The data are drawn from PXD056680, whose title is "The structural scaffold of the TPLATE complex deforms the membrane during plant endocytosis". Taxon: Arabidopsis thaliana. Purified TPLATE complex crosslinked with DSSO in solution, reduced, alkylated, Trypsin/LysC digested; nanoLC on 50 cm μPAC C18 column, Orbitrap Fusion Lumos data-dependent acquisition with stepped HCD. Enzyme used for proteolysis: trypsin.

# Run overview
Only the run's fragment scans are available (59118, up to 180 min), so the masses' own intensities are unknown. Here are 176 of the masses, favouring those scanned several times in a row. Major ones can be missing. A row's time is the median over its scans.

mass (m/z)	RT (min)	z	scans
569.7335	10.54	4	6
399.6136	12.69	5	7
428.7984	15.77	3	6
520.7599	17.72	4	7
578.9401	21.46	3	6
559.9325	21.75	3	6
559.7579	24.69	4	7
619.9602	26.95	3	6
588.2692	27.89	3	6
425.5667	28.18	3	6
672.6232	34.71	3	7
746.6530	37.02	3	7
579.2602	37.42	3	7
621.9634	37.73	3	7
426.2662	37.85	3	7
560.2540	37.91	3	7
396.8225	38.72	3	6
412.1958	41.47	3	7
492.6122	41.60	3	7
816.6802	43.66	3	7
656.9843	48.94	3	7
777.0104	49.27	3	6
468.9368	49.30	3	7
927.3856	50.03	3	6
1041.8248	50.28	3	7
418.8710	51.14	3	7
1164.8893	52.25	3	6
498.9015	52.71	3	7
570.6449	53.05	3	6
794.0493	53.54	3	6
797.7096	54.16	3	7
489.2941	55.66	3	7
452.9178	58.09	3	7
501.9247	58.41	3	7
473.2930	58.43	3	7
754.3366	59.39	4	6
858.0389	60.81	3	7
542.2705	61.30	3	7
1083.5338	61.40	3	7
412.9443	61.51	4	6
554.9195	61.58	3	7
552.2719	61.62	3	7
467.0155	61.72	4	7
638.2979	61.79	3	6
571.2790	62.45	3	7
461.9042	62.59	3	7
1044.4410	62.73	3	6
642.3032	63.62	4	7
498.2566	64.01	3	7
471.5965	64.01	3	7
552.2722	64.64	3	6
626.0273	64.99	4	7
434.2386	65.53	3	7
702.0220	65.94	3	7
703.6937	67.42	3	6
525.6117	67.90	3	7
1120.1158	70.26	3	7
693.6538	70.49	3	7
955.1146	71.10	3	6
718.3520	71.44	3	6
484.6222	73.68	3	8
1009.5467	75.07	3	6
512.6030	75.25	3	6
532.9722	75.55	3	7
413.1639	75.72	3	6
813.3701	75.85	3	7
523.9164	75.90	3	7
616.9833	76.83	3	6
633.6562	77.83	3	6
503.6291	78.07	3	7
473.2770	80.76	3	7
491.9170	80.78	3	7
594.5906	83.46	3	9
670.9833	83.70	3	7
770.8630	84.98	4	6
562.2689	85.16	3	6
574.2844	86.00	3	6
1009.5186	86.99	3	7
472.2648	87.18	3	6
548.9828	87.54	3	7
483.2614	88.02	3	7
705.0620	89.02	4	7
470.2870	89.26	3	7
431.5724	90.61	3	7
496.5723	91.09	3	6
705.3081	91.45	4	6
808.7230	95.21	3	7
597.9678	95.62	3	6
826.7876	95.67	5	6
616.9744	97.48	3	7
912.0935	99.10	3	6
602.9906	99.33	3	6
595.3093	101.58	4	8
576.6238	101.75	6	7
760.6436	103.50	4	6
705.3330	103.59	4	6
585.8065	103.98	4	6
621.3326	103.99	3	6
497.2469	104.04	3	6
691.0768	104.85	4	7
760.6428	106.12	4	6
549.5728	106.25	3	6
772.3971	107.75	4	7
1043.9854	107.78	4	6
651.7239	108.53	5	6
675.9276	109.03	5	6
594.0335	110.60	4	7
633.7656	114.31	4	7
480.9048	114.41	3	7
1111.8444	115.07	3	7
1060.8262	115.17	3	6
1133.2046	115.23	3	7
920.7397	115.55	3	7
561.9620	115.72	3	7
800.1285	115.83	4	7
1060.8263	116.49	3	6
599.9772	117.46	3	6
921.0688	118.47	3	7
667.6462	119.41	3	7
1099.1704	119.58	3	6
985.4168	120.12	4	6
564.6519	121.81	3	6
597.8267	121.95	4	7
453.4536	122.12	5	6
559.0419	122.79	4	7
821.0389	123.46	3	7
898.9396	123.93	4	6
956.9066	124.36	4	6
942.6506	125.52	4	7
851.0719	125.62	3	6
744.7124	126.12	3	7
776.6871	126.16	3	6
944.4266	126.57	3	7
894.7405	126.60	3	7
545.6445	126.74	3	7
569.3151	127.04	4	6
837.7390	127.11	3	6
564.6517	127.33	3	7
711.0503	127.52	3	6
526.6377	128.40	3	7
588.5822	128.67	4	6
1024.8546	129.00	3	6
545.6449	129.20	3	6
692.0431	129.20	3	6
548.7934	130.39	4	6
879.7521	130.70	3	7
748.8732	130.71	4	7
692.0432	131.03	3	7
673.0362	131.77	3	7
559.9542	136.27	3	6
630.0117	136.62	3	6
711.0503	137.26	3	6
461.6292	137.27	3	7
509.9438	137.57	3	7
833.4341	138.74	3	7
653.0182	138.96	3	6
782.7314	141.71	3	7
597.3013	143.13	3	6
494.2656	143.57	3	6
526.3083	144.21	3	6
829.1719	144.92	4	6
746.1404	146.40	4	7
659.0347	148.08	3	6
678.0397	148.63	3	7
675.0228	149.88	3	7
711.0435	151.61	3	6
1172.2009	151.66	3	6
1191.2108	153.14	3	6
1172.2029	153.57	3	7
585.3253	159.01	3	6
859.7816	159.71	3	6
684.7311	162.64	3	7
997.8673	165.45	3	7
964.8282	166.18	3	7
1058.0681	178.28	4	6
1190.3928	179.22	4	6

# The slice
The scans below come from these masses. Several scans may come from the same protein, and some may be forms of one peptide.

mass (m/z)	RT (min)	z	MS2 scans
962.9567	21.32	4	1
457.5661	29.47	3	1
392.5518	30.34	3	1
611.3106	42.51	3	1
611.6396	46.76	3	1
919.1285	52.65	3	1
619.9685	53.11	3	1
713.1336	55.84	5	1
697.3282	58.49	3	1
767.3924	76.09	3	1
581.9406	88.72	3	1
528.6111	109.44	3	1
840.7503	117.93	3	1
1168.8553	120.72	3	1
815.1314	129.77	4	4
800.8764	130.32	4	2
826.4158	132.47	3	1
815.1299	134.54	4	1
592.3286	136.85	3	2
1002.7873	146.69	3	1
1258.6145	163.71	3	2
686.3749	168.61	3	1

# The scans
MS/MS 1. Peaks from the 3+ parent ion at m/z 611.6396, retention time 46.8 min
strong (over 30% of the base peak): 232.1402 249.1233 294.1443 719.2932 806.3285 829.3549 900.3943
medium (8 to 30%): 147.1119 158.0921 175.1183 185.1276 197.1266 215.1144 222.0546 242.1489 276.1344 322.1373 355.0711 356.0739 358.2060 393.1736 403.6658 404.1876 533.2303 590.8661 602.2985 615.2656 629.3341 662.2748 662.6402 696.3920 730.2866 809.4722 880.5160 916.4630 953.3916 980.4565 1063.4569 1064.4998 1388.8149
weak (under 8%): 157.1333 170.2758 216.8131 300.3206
Peak identities:
y_1 +R 175.1183
y_2 +G 232.1402
y_4 +GN(deam) 404.1876
y_5 +E 533.2303
y_6 +E 662.2748
y_7 +G 719.2932
y_8 +S 806.3285
y_8^2+ 403.6658
y_9 +F 953.3916
b_6 696.3920
b_7 +I 809.4722
b_8 +A 880.5160
y_1-NH3 158.0921
y_2-NH3 215.1144
Top candidate: LKEEPVIAFSGEEGN(deam)GR - very strong, 98%
Source protein: a variant or close relative of Splicing factor SF3a60 homolog (ATO, Q9FG01)

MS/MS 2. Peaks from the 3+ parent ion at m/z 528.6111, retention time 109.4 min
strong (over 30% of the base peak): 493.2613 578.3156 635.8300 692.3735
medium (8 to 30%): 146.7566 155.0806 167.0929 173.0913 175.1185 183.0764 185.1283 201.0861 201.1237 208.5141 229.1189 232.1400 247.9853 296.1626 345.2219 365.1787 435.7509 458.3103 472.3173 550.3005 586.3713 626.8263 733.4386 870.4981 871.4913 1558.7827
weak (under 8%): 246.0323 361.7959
Peak identities:
y_1 +R 175.1185
y_2 +G 232.1400
y_3 +L 345.2219
y_4 +I 458.3103
y_5 +Q 586.3713
y_6 +F 733.4386
y_7 +H 870.4981
y_7^2+ 435.7509
y_8^2+ +D 493.2613
y_10^2+ +GL 578.3156
y_11^2+ +D 635.8300
y_12^2+ +L 692.3735
b_2 +EA 201.0861
y_11-H2O^2+ 626.8263
b_2-H2O 183.0764
b_3-H2O 296.1626
a_2 173.0913
internal AL 185.1283
internal LD-CO 201.1237
internal LD 229.1189
Top candidate: EALDGLDHFQILGR - very strong, 99%
Source protein: E3 ubiquitin-protein ligase UPL1 (UPL1, Q8GY23)

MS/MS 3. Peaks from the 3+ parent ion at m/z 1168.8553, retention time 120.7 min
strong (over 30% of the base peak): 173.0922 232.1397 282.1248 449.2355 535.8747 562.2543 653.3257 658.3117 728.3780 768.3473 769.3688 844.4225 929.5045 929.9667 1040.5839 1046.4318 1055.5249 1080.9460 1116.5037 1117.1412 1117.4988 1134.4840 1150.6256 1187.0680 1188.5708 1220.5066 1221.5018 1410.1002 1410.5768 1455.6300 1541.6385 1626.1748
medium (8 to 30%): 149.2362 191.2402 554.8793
Peak identities: no ion series assigned
Top candidate: no confident match

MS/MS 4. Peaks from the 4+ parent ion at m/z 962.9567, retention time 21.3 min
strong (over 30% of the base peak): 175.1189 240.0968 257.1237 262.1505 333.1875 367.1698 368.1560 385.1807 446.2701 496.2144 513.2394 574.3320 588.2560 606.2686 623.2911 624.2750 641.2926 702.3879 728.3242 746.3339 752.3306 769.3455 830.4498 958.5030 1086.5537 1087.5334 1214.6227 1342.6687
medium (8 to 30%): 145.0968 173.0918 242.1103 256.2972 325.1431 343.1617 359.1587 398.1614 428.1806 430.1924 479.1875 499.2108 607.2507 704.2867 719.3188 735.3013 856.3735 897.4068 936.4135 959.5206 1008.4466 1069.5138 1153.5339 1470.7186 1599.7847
Peak identities:
y_1 +R 175.1189
y_2 +S 262.1505
y_3 +A 333.1875
y_4 +L 446.2701
y_5 +Q 574.3320
y_6 +Q 702.3879
y_7 +Q 830.4498
y_8 +Q 958.5030
y_9 +Q 1086.5537
y_10 +Q 1214.6227
y_11 +Q 1342.6687
y_12 +Q 1470.7186
b_2 +TA 173.0918
b_7 606.2686
b_3-H2O 242.1103
b_4-H2O 343.1617
b_5-H2O 430.1924
b_7-H2O 588.2560
b_9-H2O 746.3339
a_2 145.0968
internal QQ 257.1237
internal QQQ 385.1807
internal QQQQ 513.2394
Top candidate: TASTSSAASPSSSSSSVQQQQQQQQQQQQQQQLASR - strong, 90%
Source protein: ATP-dependent helicase BRM (BRM, Q6EVK6)

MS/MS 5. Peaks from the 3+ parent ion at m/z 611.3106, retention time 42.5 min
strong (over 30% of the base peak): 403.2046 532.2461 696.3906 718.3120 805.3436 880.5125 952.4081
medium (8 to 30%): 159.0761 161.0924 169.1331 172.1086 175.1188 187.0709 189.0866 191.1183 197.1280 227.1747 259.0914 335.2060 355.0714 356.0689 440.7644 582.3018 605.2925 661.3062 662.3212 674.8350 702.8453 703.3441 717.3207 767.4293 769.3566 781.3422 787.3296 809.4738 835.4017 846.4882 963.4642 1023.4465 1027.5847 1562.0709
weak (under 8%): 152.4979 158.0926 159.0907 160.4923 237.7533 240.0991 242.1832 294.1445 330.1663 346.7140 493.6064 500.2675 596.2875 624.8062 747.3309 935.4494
Compared with scan 1, this peptide measures about 0.99 Da lighter. Shared peaks include that scan's b_6, b_7, b_8 and y_1. Moved by the same mass: scan 1's y_4 to 403.2046, y_5 to 532.2461, y_7 to 718.3120, y_8 to 805.3436, y_9 to 952.4081.
Peak identities:
y_1 +R 175.1188
y_4 +GNG 403.2046
y_5 +E 532.2461
y_7 +GE 718.3120
y_8 +S 805.3436
y_9 +F 952.4081
y_10 +A 1023.4465
b_2 +LK 242.1832
b_4 +EE 500.2675
b_6 +PV 696.3906
b_7 +I 809.4738
b_8 +A 880.5125
b_8^2+ 440.7644
b_9 +F 1027.5847
y_1-NH3 158.0926
y_8-H2O 787.3296
internal GE-CO 159.0761
internal PV-CO 169.1331
internal GE 187.0709
internal PV 197.1280
internal EE 259.0914
Top candidate: LKEEPVIAFSGEEGNGR - very strong, 99%
Source protein: a variant or close relative of Splicing factor SF3a60 homolog (ATO, Q9FG01)

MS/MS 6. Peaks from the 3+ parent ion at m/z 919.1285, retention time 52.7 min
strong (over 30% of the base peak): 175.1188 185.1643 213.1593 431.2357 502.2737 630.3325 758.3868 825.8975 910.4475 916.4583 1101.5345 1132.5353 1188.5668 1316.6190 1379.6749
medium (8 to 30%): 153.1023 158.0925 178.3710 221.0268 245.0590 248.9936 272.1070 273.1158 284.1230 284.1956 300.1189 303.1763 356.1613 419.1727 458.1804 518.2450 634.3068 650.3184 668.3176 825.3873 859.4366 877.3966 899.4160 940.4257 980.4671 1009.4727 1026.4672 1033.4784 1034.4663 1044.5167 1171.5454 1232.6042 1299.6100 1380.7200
Peak identities:
y_1 +R 175.1188
y_2 +Q 303.1763
y_3 +Q 431.2357
y_4 +A 502.2737
y_5 +Q 630.3325
y_6 +Q 758.3868
y_7 +T 859.4366
y_8 +G 916.4583
y_9 +Q 1044.5167
y_10 +G 1101.5345
y_11 +S 1188.5668
y_12 +Q 1316.6190
b_2 +LV 213.1593
b_3 +A 284.1956
y_1-NH3 158.0925
y_11-NH3 1171.5454
y_12-NH3 1299.6100
a_2 185.1643
internal PSD 300.1189
Top candidate: LVAPSDTGPLSNSSLQSGQGTQQAQQR - very strong, 99%
Source protein: ATP-dependent helicase BRM (BRM, Q6EVK6)

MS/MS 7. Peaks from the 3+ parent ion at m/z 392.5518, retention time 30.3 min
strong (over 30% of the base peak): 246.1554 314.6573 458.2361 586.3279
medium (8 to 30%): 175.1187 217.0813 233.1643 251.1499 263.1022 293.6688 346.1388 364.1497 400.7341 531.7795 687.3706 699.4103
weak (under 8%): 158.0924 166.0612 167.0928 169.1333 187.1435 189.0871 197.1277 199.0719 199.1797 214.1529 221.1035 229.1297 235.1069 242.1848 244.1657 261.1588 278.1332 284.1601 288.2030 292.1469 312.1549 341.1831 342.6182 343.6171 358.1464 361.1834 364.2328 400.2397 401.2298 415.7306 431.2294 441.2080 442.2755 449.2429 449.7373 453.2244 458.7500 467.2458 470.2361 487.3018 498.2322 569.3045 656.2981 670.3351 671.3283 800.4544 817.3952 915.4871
Peak identities:
y_1 +R 175.1187
y_2 +A 246.1554
y_3 +D 361.1834
y_4 +P 458.2361
y_5 +K 586.3279
y_5^2+ 293.6688
y_6 +I 699.4103
y_7 +T 800.4544
y_7^2+ 400.7341
y_8 +D 915.4871
y_9^2+ +F 531.7795
b_2 +LF 261.1588
y_1-NH3 158.0924
y_2-NH3 229.1297
y_4-NH3 441.2080
y_5-NH3 569.3045
y_8-H2O^2+ 449.2429
y_8-NH3^2+ 449.7373
a_2 233.1643
internal DT-CO 189.0871
internal DT-H2O 199.0719
internal DT 217.0813
internal FD-CO 235.1069
internal IK 242.1848
internal FD 263.1022
internal KPD 341.1831
internal FDT-H2O 346.1388
internal FDT 364.1497
Top candidate: LFDTIKPDAR - very strong, 99%
Source protein: Pentatricopeptide repeat-containing protein At3g22670, mitochondrial (At3g22670, Q9LUJ4)

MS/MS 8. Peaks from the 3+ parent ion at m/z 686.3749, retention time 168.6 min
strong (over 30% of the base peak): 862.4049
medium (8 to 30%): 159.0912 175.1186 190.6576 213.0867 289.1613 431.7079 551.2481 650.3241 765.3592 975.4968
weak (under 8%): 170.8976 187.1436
Peak identities:
y_1 +R 175.1186
y_2 +N 289.1613
y_4 +FD 551.2481
y_5 +V 650.3241
y_6 +D 765.3592
y_7 +P 862.4049
y_7^2+ 431.7079
y_8 +L 975.4968
internal PD 213.0867
Imm-W 159.0912
Top candidate: ELWSLLNLLLPDVFDNR - strong, 90%
Source protein: ATP-dependent helicase BRM (BRM, Q6EVK6)

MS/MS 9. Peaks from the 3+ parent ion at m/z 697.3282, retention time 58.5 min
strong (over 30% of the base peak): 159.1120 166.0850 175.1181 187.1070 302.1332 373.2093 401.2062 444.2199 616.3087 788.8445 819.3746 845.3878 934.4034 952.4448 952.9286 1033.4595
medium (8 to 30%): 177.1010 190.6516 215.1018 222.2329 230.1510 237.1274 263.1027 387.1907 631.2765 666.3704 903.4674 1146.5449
Peak identities:
y_1 +R 175.1181
y_4 +PGD 444.2199
y_7 +SC(cam)K 819.3746
y_8 +D 934.4034
y_9 +V 1033.4595
y_10 +L 1146.5449
y_14^2+ 788.8445
y_15^2+ +I 845.3878
y_17^2+ +DV 952.4448
b_2 +SV 187.1070
b_3 +D 302.1332
b_4 +V 401.2062
a_2 159.1120
a_4 373.2093
internal VD 215.1018
Top candidate: SVDVIAEDDLVDSC(cam)KPGDR - very strong, 99%
Source protein: DNA replication licensing factor MCM3 (MCM3, Q9FL33)

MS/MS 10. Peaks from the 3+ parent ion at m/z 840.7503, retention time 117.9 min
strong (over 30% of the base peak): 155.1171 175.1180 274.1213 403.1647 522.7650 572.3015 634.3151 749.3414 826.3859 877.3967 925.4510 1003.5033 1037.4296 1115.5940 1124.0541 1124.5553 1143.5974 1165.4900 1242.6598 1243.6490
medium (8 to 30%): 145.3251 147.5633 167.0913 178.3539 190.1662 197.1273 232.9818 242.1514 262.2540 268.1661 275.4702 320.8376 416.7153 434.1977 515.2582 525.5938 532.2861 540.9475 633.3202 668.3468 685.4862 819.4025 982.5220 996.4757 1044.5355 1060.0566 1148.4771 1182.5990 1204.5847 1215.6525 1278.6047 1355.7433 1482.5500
Peak identities:
y_1 +R 175.1180
y_4 +SGD 434.1977
y_6 +SL 634.3151
y_7 +D 749.3414
y_9 +GA 877.3967
y_10 +C(cam) 1037.4296
y_11 +Q 1165.4900
y_21^2+ 1124.0541
b_2 +(carb)-VM 274.1213
b_3 +E 403.1647
b_6 +IFR 819.4025
b_9 +PGA 1044.5355
b_9^2+ 522.7650
b_10 +V 1143.5974
b_10^2+ 572.3015
b_11 +V 1242.6598
b_12 +L 1355.7433
y_11-NH3 1148.4771
a_10 1115.5940
internal LQ 242.1514
y_21^2+ iso1 1124.5553
Top candidate: (carb)-VMEIFRPGAVVLQC(cam)GADSLSGDR - weak, 60%
Source protein: Histone deacetylase 19 (HDA19, O22446), if the peptide is right

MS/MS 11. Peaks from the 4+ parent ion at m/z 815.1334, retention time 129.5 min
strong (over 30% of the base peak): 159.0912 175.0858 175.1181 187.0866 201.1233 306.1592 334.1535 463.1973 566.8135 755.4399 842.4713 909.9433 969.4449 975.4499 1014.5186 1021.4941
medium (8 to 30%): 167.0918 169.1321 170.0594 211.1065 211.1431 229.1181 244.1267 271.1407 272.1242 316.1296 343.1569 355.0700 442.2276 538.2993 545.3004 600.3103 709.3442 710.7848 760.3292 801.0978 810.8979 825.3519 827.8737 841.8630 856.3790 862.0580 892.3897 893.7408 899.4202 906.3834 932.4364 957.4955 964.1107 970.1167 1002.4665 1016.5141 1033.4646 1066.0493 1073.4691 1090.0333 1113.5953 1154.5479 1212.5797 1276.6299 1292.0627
Peak identities:
y_1 +R 175.1181
y_4 +QLE 545.3004
y_6 +PL 755.4399
y_7 +S 842.4713
y_8 +D 957.4955
y_9 +G 1014.5186
y_10 +V 1113.5953
y_11 +Y 1276.6299
y_18^2+ 1021.4941
y_19^2+ +H 1090.0333
y_20^2+ +E 1154.5479
y_22^2+ +C(cam)D 1292.0627
y_23^3+ +I 899.4202
y_24^3+ +V 932.4364
y_25^3+ +E 975.4499
b_2 +FW 334.1535
b_3 +E 463.1973
a_2 306.1592
internal EV-CO 201.1233
internal EV-H2O 211.1065
internal PL 211.1431
internal EV 229.1181
internal VGD 272.1242
internal WE 316.1296
Imm-W 159.0912
Top candidate: FWEVIC(cam)DEHGIDH(cam)TGQYVGDSPLQLER - weak, 60% / FWEVIC(cam)DEHGID(cam)HTGQYVGDSPLQLER - very weak, 5%
Source protein: Tubulin beta-4 chain (TUBB4, P24636), if the peptide is right

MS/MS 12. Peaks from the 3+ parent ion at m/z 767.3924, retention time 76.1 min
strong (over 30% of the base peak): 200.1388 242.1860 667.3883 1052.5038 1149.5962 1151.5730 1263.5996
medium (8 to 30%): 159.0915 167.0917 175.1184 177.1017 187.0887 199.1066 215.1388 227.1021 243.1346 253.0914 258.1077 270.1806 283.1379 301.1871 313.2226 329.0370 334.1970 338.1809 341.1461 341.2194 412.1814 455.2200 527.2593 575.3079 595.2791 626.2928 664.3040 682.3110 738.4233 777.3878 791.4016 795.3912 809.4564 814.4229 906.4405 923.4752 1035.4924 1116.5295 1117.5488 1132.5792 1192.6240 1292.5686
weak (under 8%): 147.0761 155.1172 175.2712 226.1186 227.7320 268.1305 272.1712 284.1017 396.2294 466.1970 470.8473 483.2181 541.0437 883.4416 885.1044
Peak identities:
y_1 +R 175.1184
y_2 +P 272.1712
y_6 667.3883
y_6^2+ 334.1970
y_7 +A 738.4233
y_8 +A 809.4564
y_11 +PEN 1149.5962
y_11^2+ 575.3079
b_2 +DH 253.0914
b_5 +QTL 595.2791
b_6 +S 682.3110
b_7 +I 795.3912
b_8 +Q 923.4752
b_9 +E 1052.5038
b_10 +V 1151.5730
y_11-NH3 1132.5792
b_6-H2O 664.3040
b_7-H2O 777.3878
b_8-NH3 906.4405
b_9-NH3 1035.4924
internal PE-CO 199.1066
internal TL 215.1388
internal APG 226.1186
internal PE 227.1021
internal QE 258.1077
internal PGQ 283.1379
internal PEN 341.1461
internal PENA 412.1814
internal PENAA 483.2181
Top candidate: DHQTLSIQEVPENAAPGQLPR - very strong, 99%
Source protein: DNA replication licensing factor MCM3 (MCM3, Q9FL33)

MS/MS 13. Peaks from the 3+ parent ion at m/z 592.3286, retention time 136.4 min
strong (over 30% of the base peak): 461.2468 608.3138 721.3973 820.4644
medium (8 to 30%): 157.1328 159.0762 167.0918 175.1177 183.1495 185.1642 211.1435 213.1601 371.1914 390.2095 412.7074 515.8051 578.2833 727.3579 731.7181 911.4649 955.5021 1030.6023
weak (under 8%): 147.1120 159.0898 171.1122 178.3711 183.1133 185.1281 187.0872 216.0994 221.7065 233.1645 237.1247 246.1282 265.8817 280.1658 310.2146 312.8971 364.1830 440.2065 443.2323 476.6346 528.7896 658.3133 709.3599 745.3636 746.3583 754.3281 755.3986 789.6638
Peak identities:
y_1 +R 175.1177
y_3 +TN 390.2095
y_4 +A 461.2468
y_5 +F 608.3138
y_6 +I 721.3973
y_7 +V 820.4644
y_9 +PI 1030.6023
y_9^2+ 515.8051
b_2 +AL 185.1281
b_3 +E(cam) 371.1914
b_7 745.3636
b_9 +PI 955.5021
y_4-H2O 443.2323
b_7-H2O 727.3579
a_2 157.1328
internal PI-CO 183.1495
internal IV-CO 185.1642
internal PI 211.1435
internal IV 213.1601
internal TN 216.0994
internal PIV 310.2146
Top candidate: ALE(cam)SSLSPIVIFATNR - weak, 55% / (cam)-ALESSLSPIVIFATNR - very weak, 35%
Source protein: RuvB-like protein 1 (RIN1, Q9FMR9)

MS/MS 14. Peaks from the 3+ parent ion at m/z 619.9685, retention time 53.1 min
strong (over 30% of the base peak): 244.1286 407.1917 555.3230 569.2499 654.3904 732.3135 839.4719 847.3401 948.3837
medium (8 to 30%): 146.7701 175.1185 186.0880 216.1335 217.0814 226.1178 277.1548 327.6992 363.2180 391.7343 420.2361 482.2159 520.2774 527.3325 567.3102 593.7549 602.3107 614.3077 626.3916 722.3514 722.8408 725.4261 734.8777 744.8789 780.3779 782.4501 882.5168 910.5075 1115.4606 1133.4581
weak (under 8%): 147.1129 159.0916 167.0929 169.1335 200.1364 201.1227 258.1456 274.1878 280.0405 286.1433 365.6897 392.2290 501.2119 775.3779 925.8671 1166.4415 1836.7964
Peak identities:
y_1 +R 175.1185
y_3 +C(cam)F 482.2159
y_4 +S 569.2499
y_5 +Y 732.3135
y_6 +D 847.3401
y_7 +T 948.3837
y_10 +GGA 1133.4581
b_5 555.3230
b_6 +V 654.3904
b_6^2+ 327.6992
b_7 +A 725.4261
b_7^2+ 363.2180
b_8 +G 782.4501
b_9 +G 839.4719
b_9^2+ 420.2361
b_10 +A 910.5075
y_8-H2O^2+ 501.2119
y_10-H2O 1115.4606
y_11-H2O^2+ 593.7549
a_5 527.3325
a_10 882.5168
internal AGG 186.0880
internal TD 217.0814
Top candidate: RVEGLVAGGATDYSC(cam)FR - very strong, 99%
Source protein: CLIP-associated protein (CLASP, Q8RWY6)

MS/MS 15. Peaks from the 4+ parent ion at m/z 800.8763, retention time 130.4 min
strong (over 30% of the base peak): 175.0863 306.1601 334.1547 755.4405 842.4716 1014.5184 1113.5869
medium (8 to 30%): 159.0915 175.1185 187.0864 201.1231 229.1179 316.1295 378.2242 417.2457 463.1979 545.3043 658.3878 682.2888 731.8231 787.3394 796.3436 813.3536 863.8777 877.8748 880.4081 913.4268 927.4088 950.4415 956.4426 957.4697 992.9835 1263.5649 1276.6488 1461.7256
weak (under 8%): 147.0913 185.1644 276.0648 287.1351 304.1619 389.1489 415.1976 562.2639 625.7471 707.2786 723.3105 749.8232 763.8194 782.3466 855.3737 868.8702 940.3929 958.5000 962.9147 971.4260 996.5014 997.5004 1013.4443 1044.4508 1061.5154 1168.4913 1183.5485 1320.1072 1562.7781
Peak identities:
y_1 +R 175.1185
y_2 +E 304.1619
y_3 +L 417.2457
y_4 +Q 545.3043
y_5 +L 658.3878
y_6 +P 755.4405
y_6^2+ 378.2242
y_7 +S 842.4716
y_9 +GD 1014.5184
y_10 +V 1113.5869
y_11 +Y 1276.6488
y_13 +GQ 1461.7256
y_14 +T 1562.7781
y_18^2+ 992.9835
y_19^2+ +H 1061.5154
y_21^2+ +DE 1183.5485
y_22^2+ +C(cam) 1263.5649
y_23^2+ +I 1320.1072
y_23^3+ 880.4081
y_24^3+ +V 913.4268
y_25^3+ +E 956.4426
b_2 +FW 334.1547
b_3 +E 463.1979
b_4 +V 562.2639
b_16^2+ 962.9147
b_17^2+ +Y 1044.4508
y_2-NH3 287.1351
y_9-H2O 996.5014
y_9-NH3 997.5004
a_2 306.1601
internal EV-CO 201.1231
internal EV 229.1179
internal C(cam)D 276.0648
internal WE 316.1295
internal IC(cam)D 389.1489
internal WEV 415.1976
Imm-W 159.0915
Top candidate: FWEVIC(cam)DEHGIDHTGQYVGDSPLQLER - very strong, 99%
Source protein: Tubulin beta-4 chain (TUBB4, P24636)

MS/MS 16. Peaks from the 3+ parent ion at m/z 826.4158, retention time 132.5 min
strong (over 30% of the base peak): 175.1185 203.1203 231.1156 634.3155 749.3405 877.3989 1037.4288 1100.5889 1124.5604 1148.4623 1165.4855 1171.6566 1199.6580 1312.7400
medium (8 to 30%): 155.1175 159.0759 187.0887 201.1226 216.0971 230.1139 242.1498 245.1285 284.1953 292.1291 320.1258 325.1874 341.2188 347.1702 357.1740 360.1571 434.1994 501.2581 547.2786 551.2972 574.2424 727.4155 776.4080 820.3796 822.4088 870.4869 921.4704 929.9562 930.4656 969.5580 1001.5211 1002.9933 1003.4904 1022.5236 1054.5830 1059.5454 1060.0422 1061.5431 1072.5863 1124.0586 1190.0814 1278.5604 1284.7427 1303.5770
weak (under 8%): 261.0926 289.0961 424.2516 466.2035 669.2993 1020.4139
Peak identities:
y_1 +R 175.1185
y_3 +GD 347.1702
y_4 +S 434.1994
y_5 +L 547.2786
y_6 +S 634.3155
y_7 +D 749.3405
y_8 +A 820.3796
y_9 +G 877.3989
y_10 +C(cam) 1037.4288
y_11 +Q 1165.4855
y_12 +L 1278.5604
y_19^2+ 1002.9933
y_20^2+ +I 1059.5454
y_21^2+ +E 1124.0586
b_2 +VM 231.1156
b_3 +E 360.1571
b_6 +IFR 776.4080
b_9 +PGA 1001.5211
b_9^2+ 501.2581
b_10 +V 1100.5889
b_11 +V 1199.6580
b_12 +L 1312.7400
b_19^2+ 1022.5236
y_10-NH3 1020.4139
y_11-NH3 1148.4623
y_11-H2O^2+ 574.2424
a_2 203.1203
a_11 1171.6566
a_12 1284.7427
internal SL 201.1226
internal LQ 242.1498
internal QC(cam) 289.0961
internal PGAV 325.1874
internal VLQ 341.2188
internal PGAVV 424.2516
y_19^2+ iso1 1003.4904
y_20^2+ iso1 1060.0422
y_21^2+ iso1 1124.5604
Top candidate: VMEIFRPGAVVLQC(cam)GADSLSGDR - very strong, 99%
Source protein: Histone deacetylase 19 (HDA19, O22446)

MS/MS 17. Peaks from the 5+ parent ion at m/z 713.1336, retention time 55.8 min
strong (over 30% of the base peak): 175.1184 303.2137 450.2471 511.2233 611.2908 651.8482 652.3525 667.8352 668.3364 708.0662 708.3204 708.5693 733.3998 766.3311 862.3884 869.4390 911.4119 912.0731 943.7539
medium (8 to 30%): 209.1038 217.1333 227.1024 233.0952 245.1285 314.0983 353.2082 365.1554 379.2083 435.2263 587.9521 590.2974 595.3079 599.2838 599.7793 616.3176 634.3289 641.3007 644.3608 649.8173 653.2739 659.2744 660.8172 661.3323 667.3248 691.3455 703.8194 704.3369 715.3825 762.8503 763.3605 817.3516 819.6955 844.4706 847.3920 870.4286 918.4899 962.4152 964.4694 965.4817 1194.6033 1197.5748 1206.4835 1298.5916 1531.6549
Peak identities:
y_1 +R 175.1184
y_2 +K 303.2137
y_5 +DGD 590.2974
y_7 +QE 847.3920
y_8 +D 962.4152
y_10 +DE 1206.4835
y_11^2+ +V 653.2739
y_13 +PE 1531.6549
y_13^2+ 766.3311
y_13^3+ 511.2233
y_21^3+ 819.6955
y_22^3+ +Q 862.3884
y_23^3+ +F 911.4119
y_24^3+ +P 943.7539
b_3 +LQH 379.2083
b_4 +A 450.2471
b_6 +PS 634.3289
b_7 +V 733.3998
b_17^2+ 965.4817
b_6-H2O 616.3176
b_7-H2O 715.3825
Top candidate: LQHAPSVPFQERPPDTETPEVDEDQEDGDKR - very strong, 99%
Source protein: Histone deacetylase 19 (HDA19, O22446)

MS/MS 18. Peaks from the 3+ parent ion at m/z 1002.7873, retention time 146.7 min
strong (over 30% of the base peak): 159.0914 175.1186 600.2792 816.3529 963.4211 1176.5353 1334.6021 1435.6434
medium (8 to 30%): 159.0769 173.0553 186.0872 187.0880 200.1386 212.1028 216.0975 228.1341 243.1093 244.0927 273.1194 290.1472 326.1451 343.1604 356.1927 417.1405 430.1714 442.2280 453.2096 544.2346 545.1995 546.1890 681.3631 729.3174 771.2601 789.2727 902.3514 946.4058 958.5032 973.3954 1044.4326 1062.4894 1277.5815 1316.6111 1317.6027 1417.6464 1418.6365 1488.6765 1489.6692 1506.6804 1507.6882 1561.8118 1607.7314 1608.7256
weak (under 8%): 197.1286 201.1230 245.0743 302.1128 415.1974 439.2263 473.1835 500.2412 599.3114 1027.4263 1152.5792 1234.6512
Peak identities:
y_1 +R 175.1186
y_2 +D 290.1472
y_3 +Y 453.2096
y_4 +F 600.2792
y_5 +E 729.3174
y_6 +S 816.3529
y_7 +F 963.4211
y_8 +V 1062.4894
y_9 +N 1176.5353
y_10 +T 1277.5815
y_11 +G 1334.6021
y_12 +T 1435.6434
y_13 +A 1506.6804
y_14 +T 1607.7314
y_26^2+ 1417.6464
b_2 +DG 173.0553
b_3 +A 244.0927
b_4 +W 430.1714
b_5 +D 545.1995
b_7 +DE 789.2727
b_8 +I 902.3514
b_9 +A 973.3954
b_10 +A 1044.4326
y_2-NH3 273.1194
y_7-NH3 946.4058
y_12-NH3 1418.6365
y_13-H2O 1488.6765
y_13-NH3 1489.6692
b_7-H2O 771.2601
a_3 216.0975
internal TG 159.0769
internal GQ 186.0872
internal LGG 228.1341
internal GGQ 243.1093
internal WD 302.1128
internal LGGQ 356.1927
internal WDD 417.1405
Imm-W 159.0914
y_13 iso1 1507.6882
y_14 iso1 1608.7256
Top candidate: DGAWDDEIAALGGQTATGTNVFSEFYDR - very strong, 99%
Source protein: Splicing factor SF3a60 homolog (ATO, Q9FG01)

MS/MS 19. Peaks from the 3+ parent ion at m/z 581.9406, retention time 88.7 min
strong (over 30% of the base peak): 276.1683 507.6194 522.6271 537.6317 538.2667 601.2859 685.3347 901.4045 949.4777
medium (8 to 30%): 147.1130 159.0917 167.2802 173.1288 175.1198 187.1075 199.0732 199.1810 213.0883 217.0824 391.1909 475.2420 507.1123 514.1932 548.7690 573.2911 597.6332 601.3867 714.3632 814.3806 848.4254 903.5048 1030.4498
Peak identities:
y_1 +R 175.1198
y_2 +T 276.1683
y_3 +D 391.1909
y_4 +F 538.2667
y_5 +F 685.3347
y_6 +E 814.3806
y_7 +S 901.4045
y_8 +E 1030.4498
b_5 601.2859
b_6 +L 714.3632
a_5 573.2911
internal ES-H2O 199.0732
internal ES 217.0824
Top candidate: DKDEILESEFFDTR - very strong, 99%
Source protein: Histone acetyltransferase HAC1 (HAC1, Q9C5X9)

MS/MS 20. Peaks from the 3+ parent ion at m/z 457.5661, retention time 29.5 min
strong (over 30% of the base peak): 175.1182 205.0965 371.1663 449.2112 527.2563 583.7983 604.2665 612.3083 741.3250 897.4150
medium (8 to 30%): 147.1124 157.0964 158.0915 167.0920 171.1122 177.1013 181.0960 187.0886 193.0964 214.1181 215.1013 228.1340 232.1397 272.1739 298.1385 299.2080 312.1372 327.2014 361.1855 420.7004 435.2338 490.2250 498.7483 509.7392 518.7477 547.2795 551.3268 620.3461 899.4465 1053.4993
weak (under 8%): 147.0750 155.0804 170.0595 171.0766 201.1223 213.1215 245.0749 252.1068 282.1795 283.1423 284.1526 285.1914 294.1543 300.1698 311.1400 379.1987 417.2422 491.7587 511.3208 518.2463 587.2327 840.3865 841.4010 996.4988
Peak identities:
y_1 +R 175.1182
y_2 +G 232.1397
y_3 +E 361.1855
y_3^2+ 181.0960
y_4 +E 490.2250
y_5 +N 604.2665
y_6 +H 741.3250
y_6^2+ 371.1663
y_7 +V 840.3865
y_7^2+ 420.7004
y_8 +G 897.4150
y_8^2+ 449.2112
y_9^2+ +V 498.7483
y_10 +G 1053.4993
y_10^2+ 527.2563
y_11^2+ +L 583.7983
y_12^2+ +G 612.3083
b_2 +FG 205.0965
y_1-NH3 158.0915
y_10-H2O^2+ 518.2463
y_10-NH3^2+ 518.7477
b_2-H2O 187.0886
b_3-H2O 300.1698
a_2 177.1013
internal GV 157.0964
internal GL 171.1122
internal GVG 214.1181
internal GLG 228.1340
internal HN 252.1068
internal GVH 294.1543
internal GLGV 327.2014
Top candidate: FGLGVGVHNEEGR - very strong, 99%
Source protein: Nitrilase 2 (NIT2, P32962)

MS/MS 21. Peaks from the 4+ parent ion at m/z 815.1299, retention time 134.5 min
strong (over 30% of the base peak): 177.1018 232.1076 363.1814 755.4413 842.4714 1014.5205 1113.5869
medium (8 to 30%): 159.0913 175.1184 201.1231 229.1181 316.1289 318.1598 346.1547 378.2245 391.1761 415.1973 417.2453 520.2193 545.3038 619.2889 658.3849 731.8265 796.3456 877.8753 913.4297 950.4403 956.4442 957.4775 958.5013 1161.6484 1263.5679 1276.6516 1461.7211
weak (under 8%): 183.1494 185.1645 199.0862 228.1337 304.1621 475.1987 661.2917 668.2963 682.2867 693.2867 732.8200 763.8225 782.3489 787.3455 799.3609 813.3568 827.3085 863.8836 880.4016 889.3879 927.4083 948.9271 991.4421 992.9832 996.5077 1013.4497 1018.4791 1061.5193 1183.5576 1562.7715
Compared with scan 15, the neutral mass is about 57.01 Da heavier. Shared peaks include that scan's y_14, y_18^2+, y_19^2+, y_21^2+, y_22^2+, y_23^3+, y_24^3+ and y_25^3+. Moved by the same mass, divided by the ion's charge: scan 15's b_2 to 391.1761, b_3 to 520.2193, b_4 to 619.2889, b_16^2+ to 991.4421.
Peak identities:
y_1 +R 175.1184
y_2 +E 304.1621
y_3 +L 417.2453
y_4 +Q 545.3038
y_5 +L 658.3849
y_6 +P 755.4413
y_6^2+ 378.2245
y_7 +S 842.4714
y_9 +GD 1014.5205
y_10 +V 1113.5869
y_11 +Y 1276.6516
y_13 +GQ 1461.7211
y_14 +T 1562.7715
y_18^2+ 992.9832
y_19^2+ +H 1061.5193
y_21^2+ +DE 1183.5576
y_22^2+ +C(cam) 1263.5679
y_23^3+ +I 880.4016
y_24^3+ +V 913.4297
y_25^3+ +E 956.4442
y_26^3+ +W 1018.4791
b_2 +(cam)-FW 391.1761
b_3 +E 520.2193
b_4 +V 619.2889
b_15^2+ 927.4083
b_16^2+ +Q 991.4421
b_16^3+ 661.2917
y_9-H2O 996.5077
a_1 177.1018
a_2 363.1814
internal EV-CO 201.1231
internal EV 229.1181
internal WE 316.1289
internal WEV 415.1973
Imm-W 159.0913
Top candidate: (cam)-FWEVIC(cam)DEHGIDHTGQYVGDSPLQLER - moderate, 80%
Source protein: Tubulin beta-4 chain (TUBB4, P24636), if the peptide is right

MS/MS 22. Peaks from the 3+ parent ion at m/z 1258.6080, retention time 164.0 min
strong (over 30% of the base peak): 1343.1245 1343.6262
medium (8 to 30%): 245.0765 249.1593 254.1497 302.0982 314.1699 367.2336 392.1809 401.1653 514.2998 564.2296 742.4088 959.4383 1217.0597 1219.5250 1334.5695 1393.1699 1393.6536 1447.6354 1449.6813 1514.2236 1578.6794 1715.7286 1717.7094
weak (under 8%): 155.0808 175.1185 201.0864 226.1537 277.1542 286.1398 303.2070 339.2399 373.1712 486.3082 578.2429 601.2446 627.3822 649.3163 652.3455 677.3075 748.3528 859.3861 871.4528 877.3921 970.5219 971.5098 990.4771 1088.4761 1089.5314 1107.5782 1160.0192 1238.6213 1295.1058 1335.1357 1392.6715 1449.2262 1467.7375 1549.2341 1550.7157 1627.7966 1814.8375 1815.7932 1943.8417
Peak identities:
y_1 +R 175.1185
y_5 652.3455
y_7 +C(cam)F 959.4383
y_8 +E 1088.4761
y_9 +M 1219.5250
y_10 +D 1334.5695
y_11 +L 1447.6354
y_12 +M 1578.6794
y_13 +H 1715.7286
y_14 +V 1814.8375
y_15 +E 1943.8417
y_18^2+ +FID 1160.0192
y_22^2+ 1343.1245
y_23^2+ +V 1392.6715
y_24^2+ +L 1449.2262
y_26^2+ +AE 1549.2341
b_2 +YI 277.1542
b_3 +D 392.1809
b_5 +EG 578.2429
b_6 +V 677.3075
b_7 +A 748.3528
b_8 +E 877.3921
b_9 +L 990.4771
b_10 +V 1089.5314
b_8-H2O 859.3861
a_2 249.1593
a_6 649.3163
internal PG 155.0808
internal AE 201.0864
internal DE 245.0765
internal VPG 254.1497
internal EGV 286.1398
internal DEG 302.0982
internal AEL 314.1699
internal LVPG 367.2336
internal DEGV 401.1653
internal PGVLF 514.2998
internal PGVLFI 627.3822
y_22^2+ iso1 1343.6262
y_23^2+ iso1 1393.1699
Top candidate: YIDEGVAELVPGVLFIDEVHMLDMEC(cam)FSYLNR - very strong, 99%
Source protein: RuvB-like protein 1 (RIN1, Q9FMR9)

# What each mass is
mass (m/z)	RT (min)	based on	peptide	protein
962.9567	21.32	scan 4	TASTSSAASPSSSSSSVQQQQQQQQQQQQQQQLASR	BRM
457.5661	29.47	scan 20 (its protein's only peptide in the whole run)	FGLGVGVHNEEGR	NIT2 (rests on one peptide)
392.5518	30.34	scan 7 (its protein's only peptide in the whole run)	LFDTIKPDAR	At3g22670 (rests on one peptide)
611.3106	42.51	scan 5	LKEEPVIAFSGEEGNGR	a variant or close relative of ATO
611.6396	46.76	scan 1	LKEEPVIAFSGEEGN(deam)GR	a variant or close relative of ATO
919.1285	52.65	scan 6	LVAPSDTGPLSNSSLQSGQGTQQAQQR	BRM
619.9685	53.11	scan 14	RVEGLVAGGATDYSC(cam)FR	CLASP
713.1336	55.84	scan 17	LQHAPSVPFQERPPDTETPEVDEDQEDGDKR	HDA19
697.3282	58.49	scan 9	SVDVIAEDDLVDSC(cam)KPGDR	MCM3
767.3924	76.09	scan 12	DHQTLSIQEVPENAAPGQLPR	MCM3
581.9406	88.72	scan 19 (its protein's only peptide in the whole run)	DKDEILESEFFDTR	HAC1 (rests on one peptide)
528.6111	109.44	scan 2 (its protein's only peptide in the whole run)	EALDGLDHFQILGR	UPL1 (rests on one peptide)
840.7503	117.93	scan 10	(carb)-VMEIFRPGAVVLQC(cam)GADSLSGDR (uncertain)	HDA19, if the peptide is right
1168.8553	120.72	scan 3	unlabelled	-
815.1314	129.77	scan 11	FWEVIC(cam)DEHGIDH(cam)TGQYVGDSPLQLER (uncertain)	TUBB4, if the peptide is right
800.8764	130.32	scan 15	FWEVIC(cam)DEHGIDHTGQYVGDSPLQLER	TUBB4
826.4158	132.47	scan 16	VMEIFRPGAVVLQC(cam)GADSLSGDR	HDA19
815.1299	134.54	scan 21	(cam)-FWEVIC(cam)DEHGIDHTGQYVGDSPLQLER (uncertain)	TUBB4, if the peptide is right
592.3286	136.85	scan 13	ALE(cam)SSLSPIVIFATNR (site uncertain)	RIN1
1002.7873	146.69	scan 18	DGAWDDEIAALGGQTATGTNVFSEFYDR	ATO
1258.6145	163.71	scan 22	YIDEGVAELVPGVLFIDEVHMLDMEC(cam)FSYLNR	RIN1
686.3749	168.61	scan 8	ELWSLLNLLLPDVFDNR	BRM

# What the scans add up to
- Scans 1, 5 and 18: 2 peptides of Splicing factor SF3a60 homolog (ATO, Q9FG01) or of its close relatives.
- Scans 4, 6 and 8: 3 peptides of ATP-dependent helicase BRM (BRM, Q6EVK6). These scans cover residues 22-57, 435-461 and 1147-1163 of its 2193 residues.
- Scans 9 and 12: 2 peptides of DNA replication licensing factor MCM3 (MCM3, Q9FL33). These scans cover residues 186-225 of its 776 residues.
- Scans 13 and 22: 2 peptides of RuvB-like protein 1 (RIN1, Q9FMR9). These scans cover residues 289-336 of its 458 residues.
- Scans 16 and 17: 2 peptides of Histone deacetylase 19 (HDA19, O22446). These scans cover residues 256-278 and 381-411 of its 501 residues. Scan 10 may belong here too.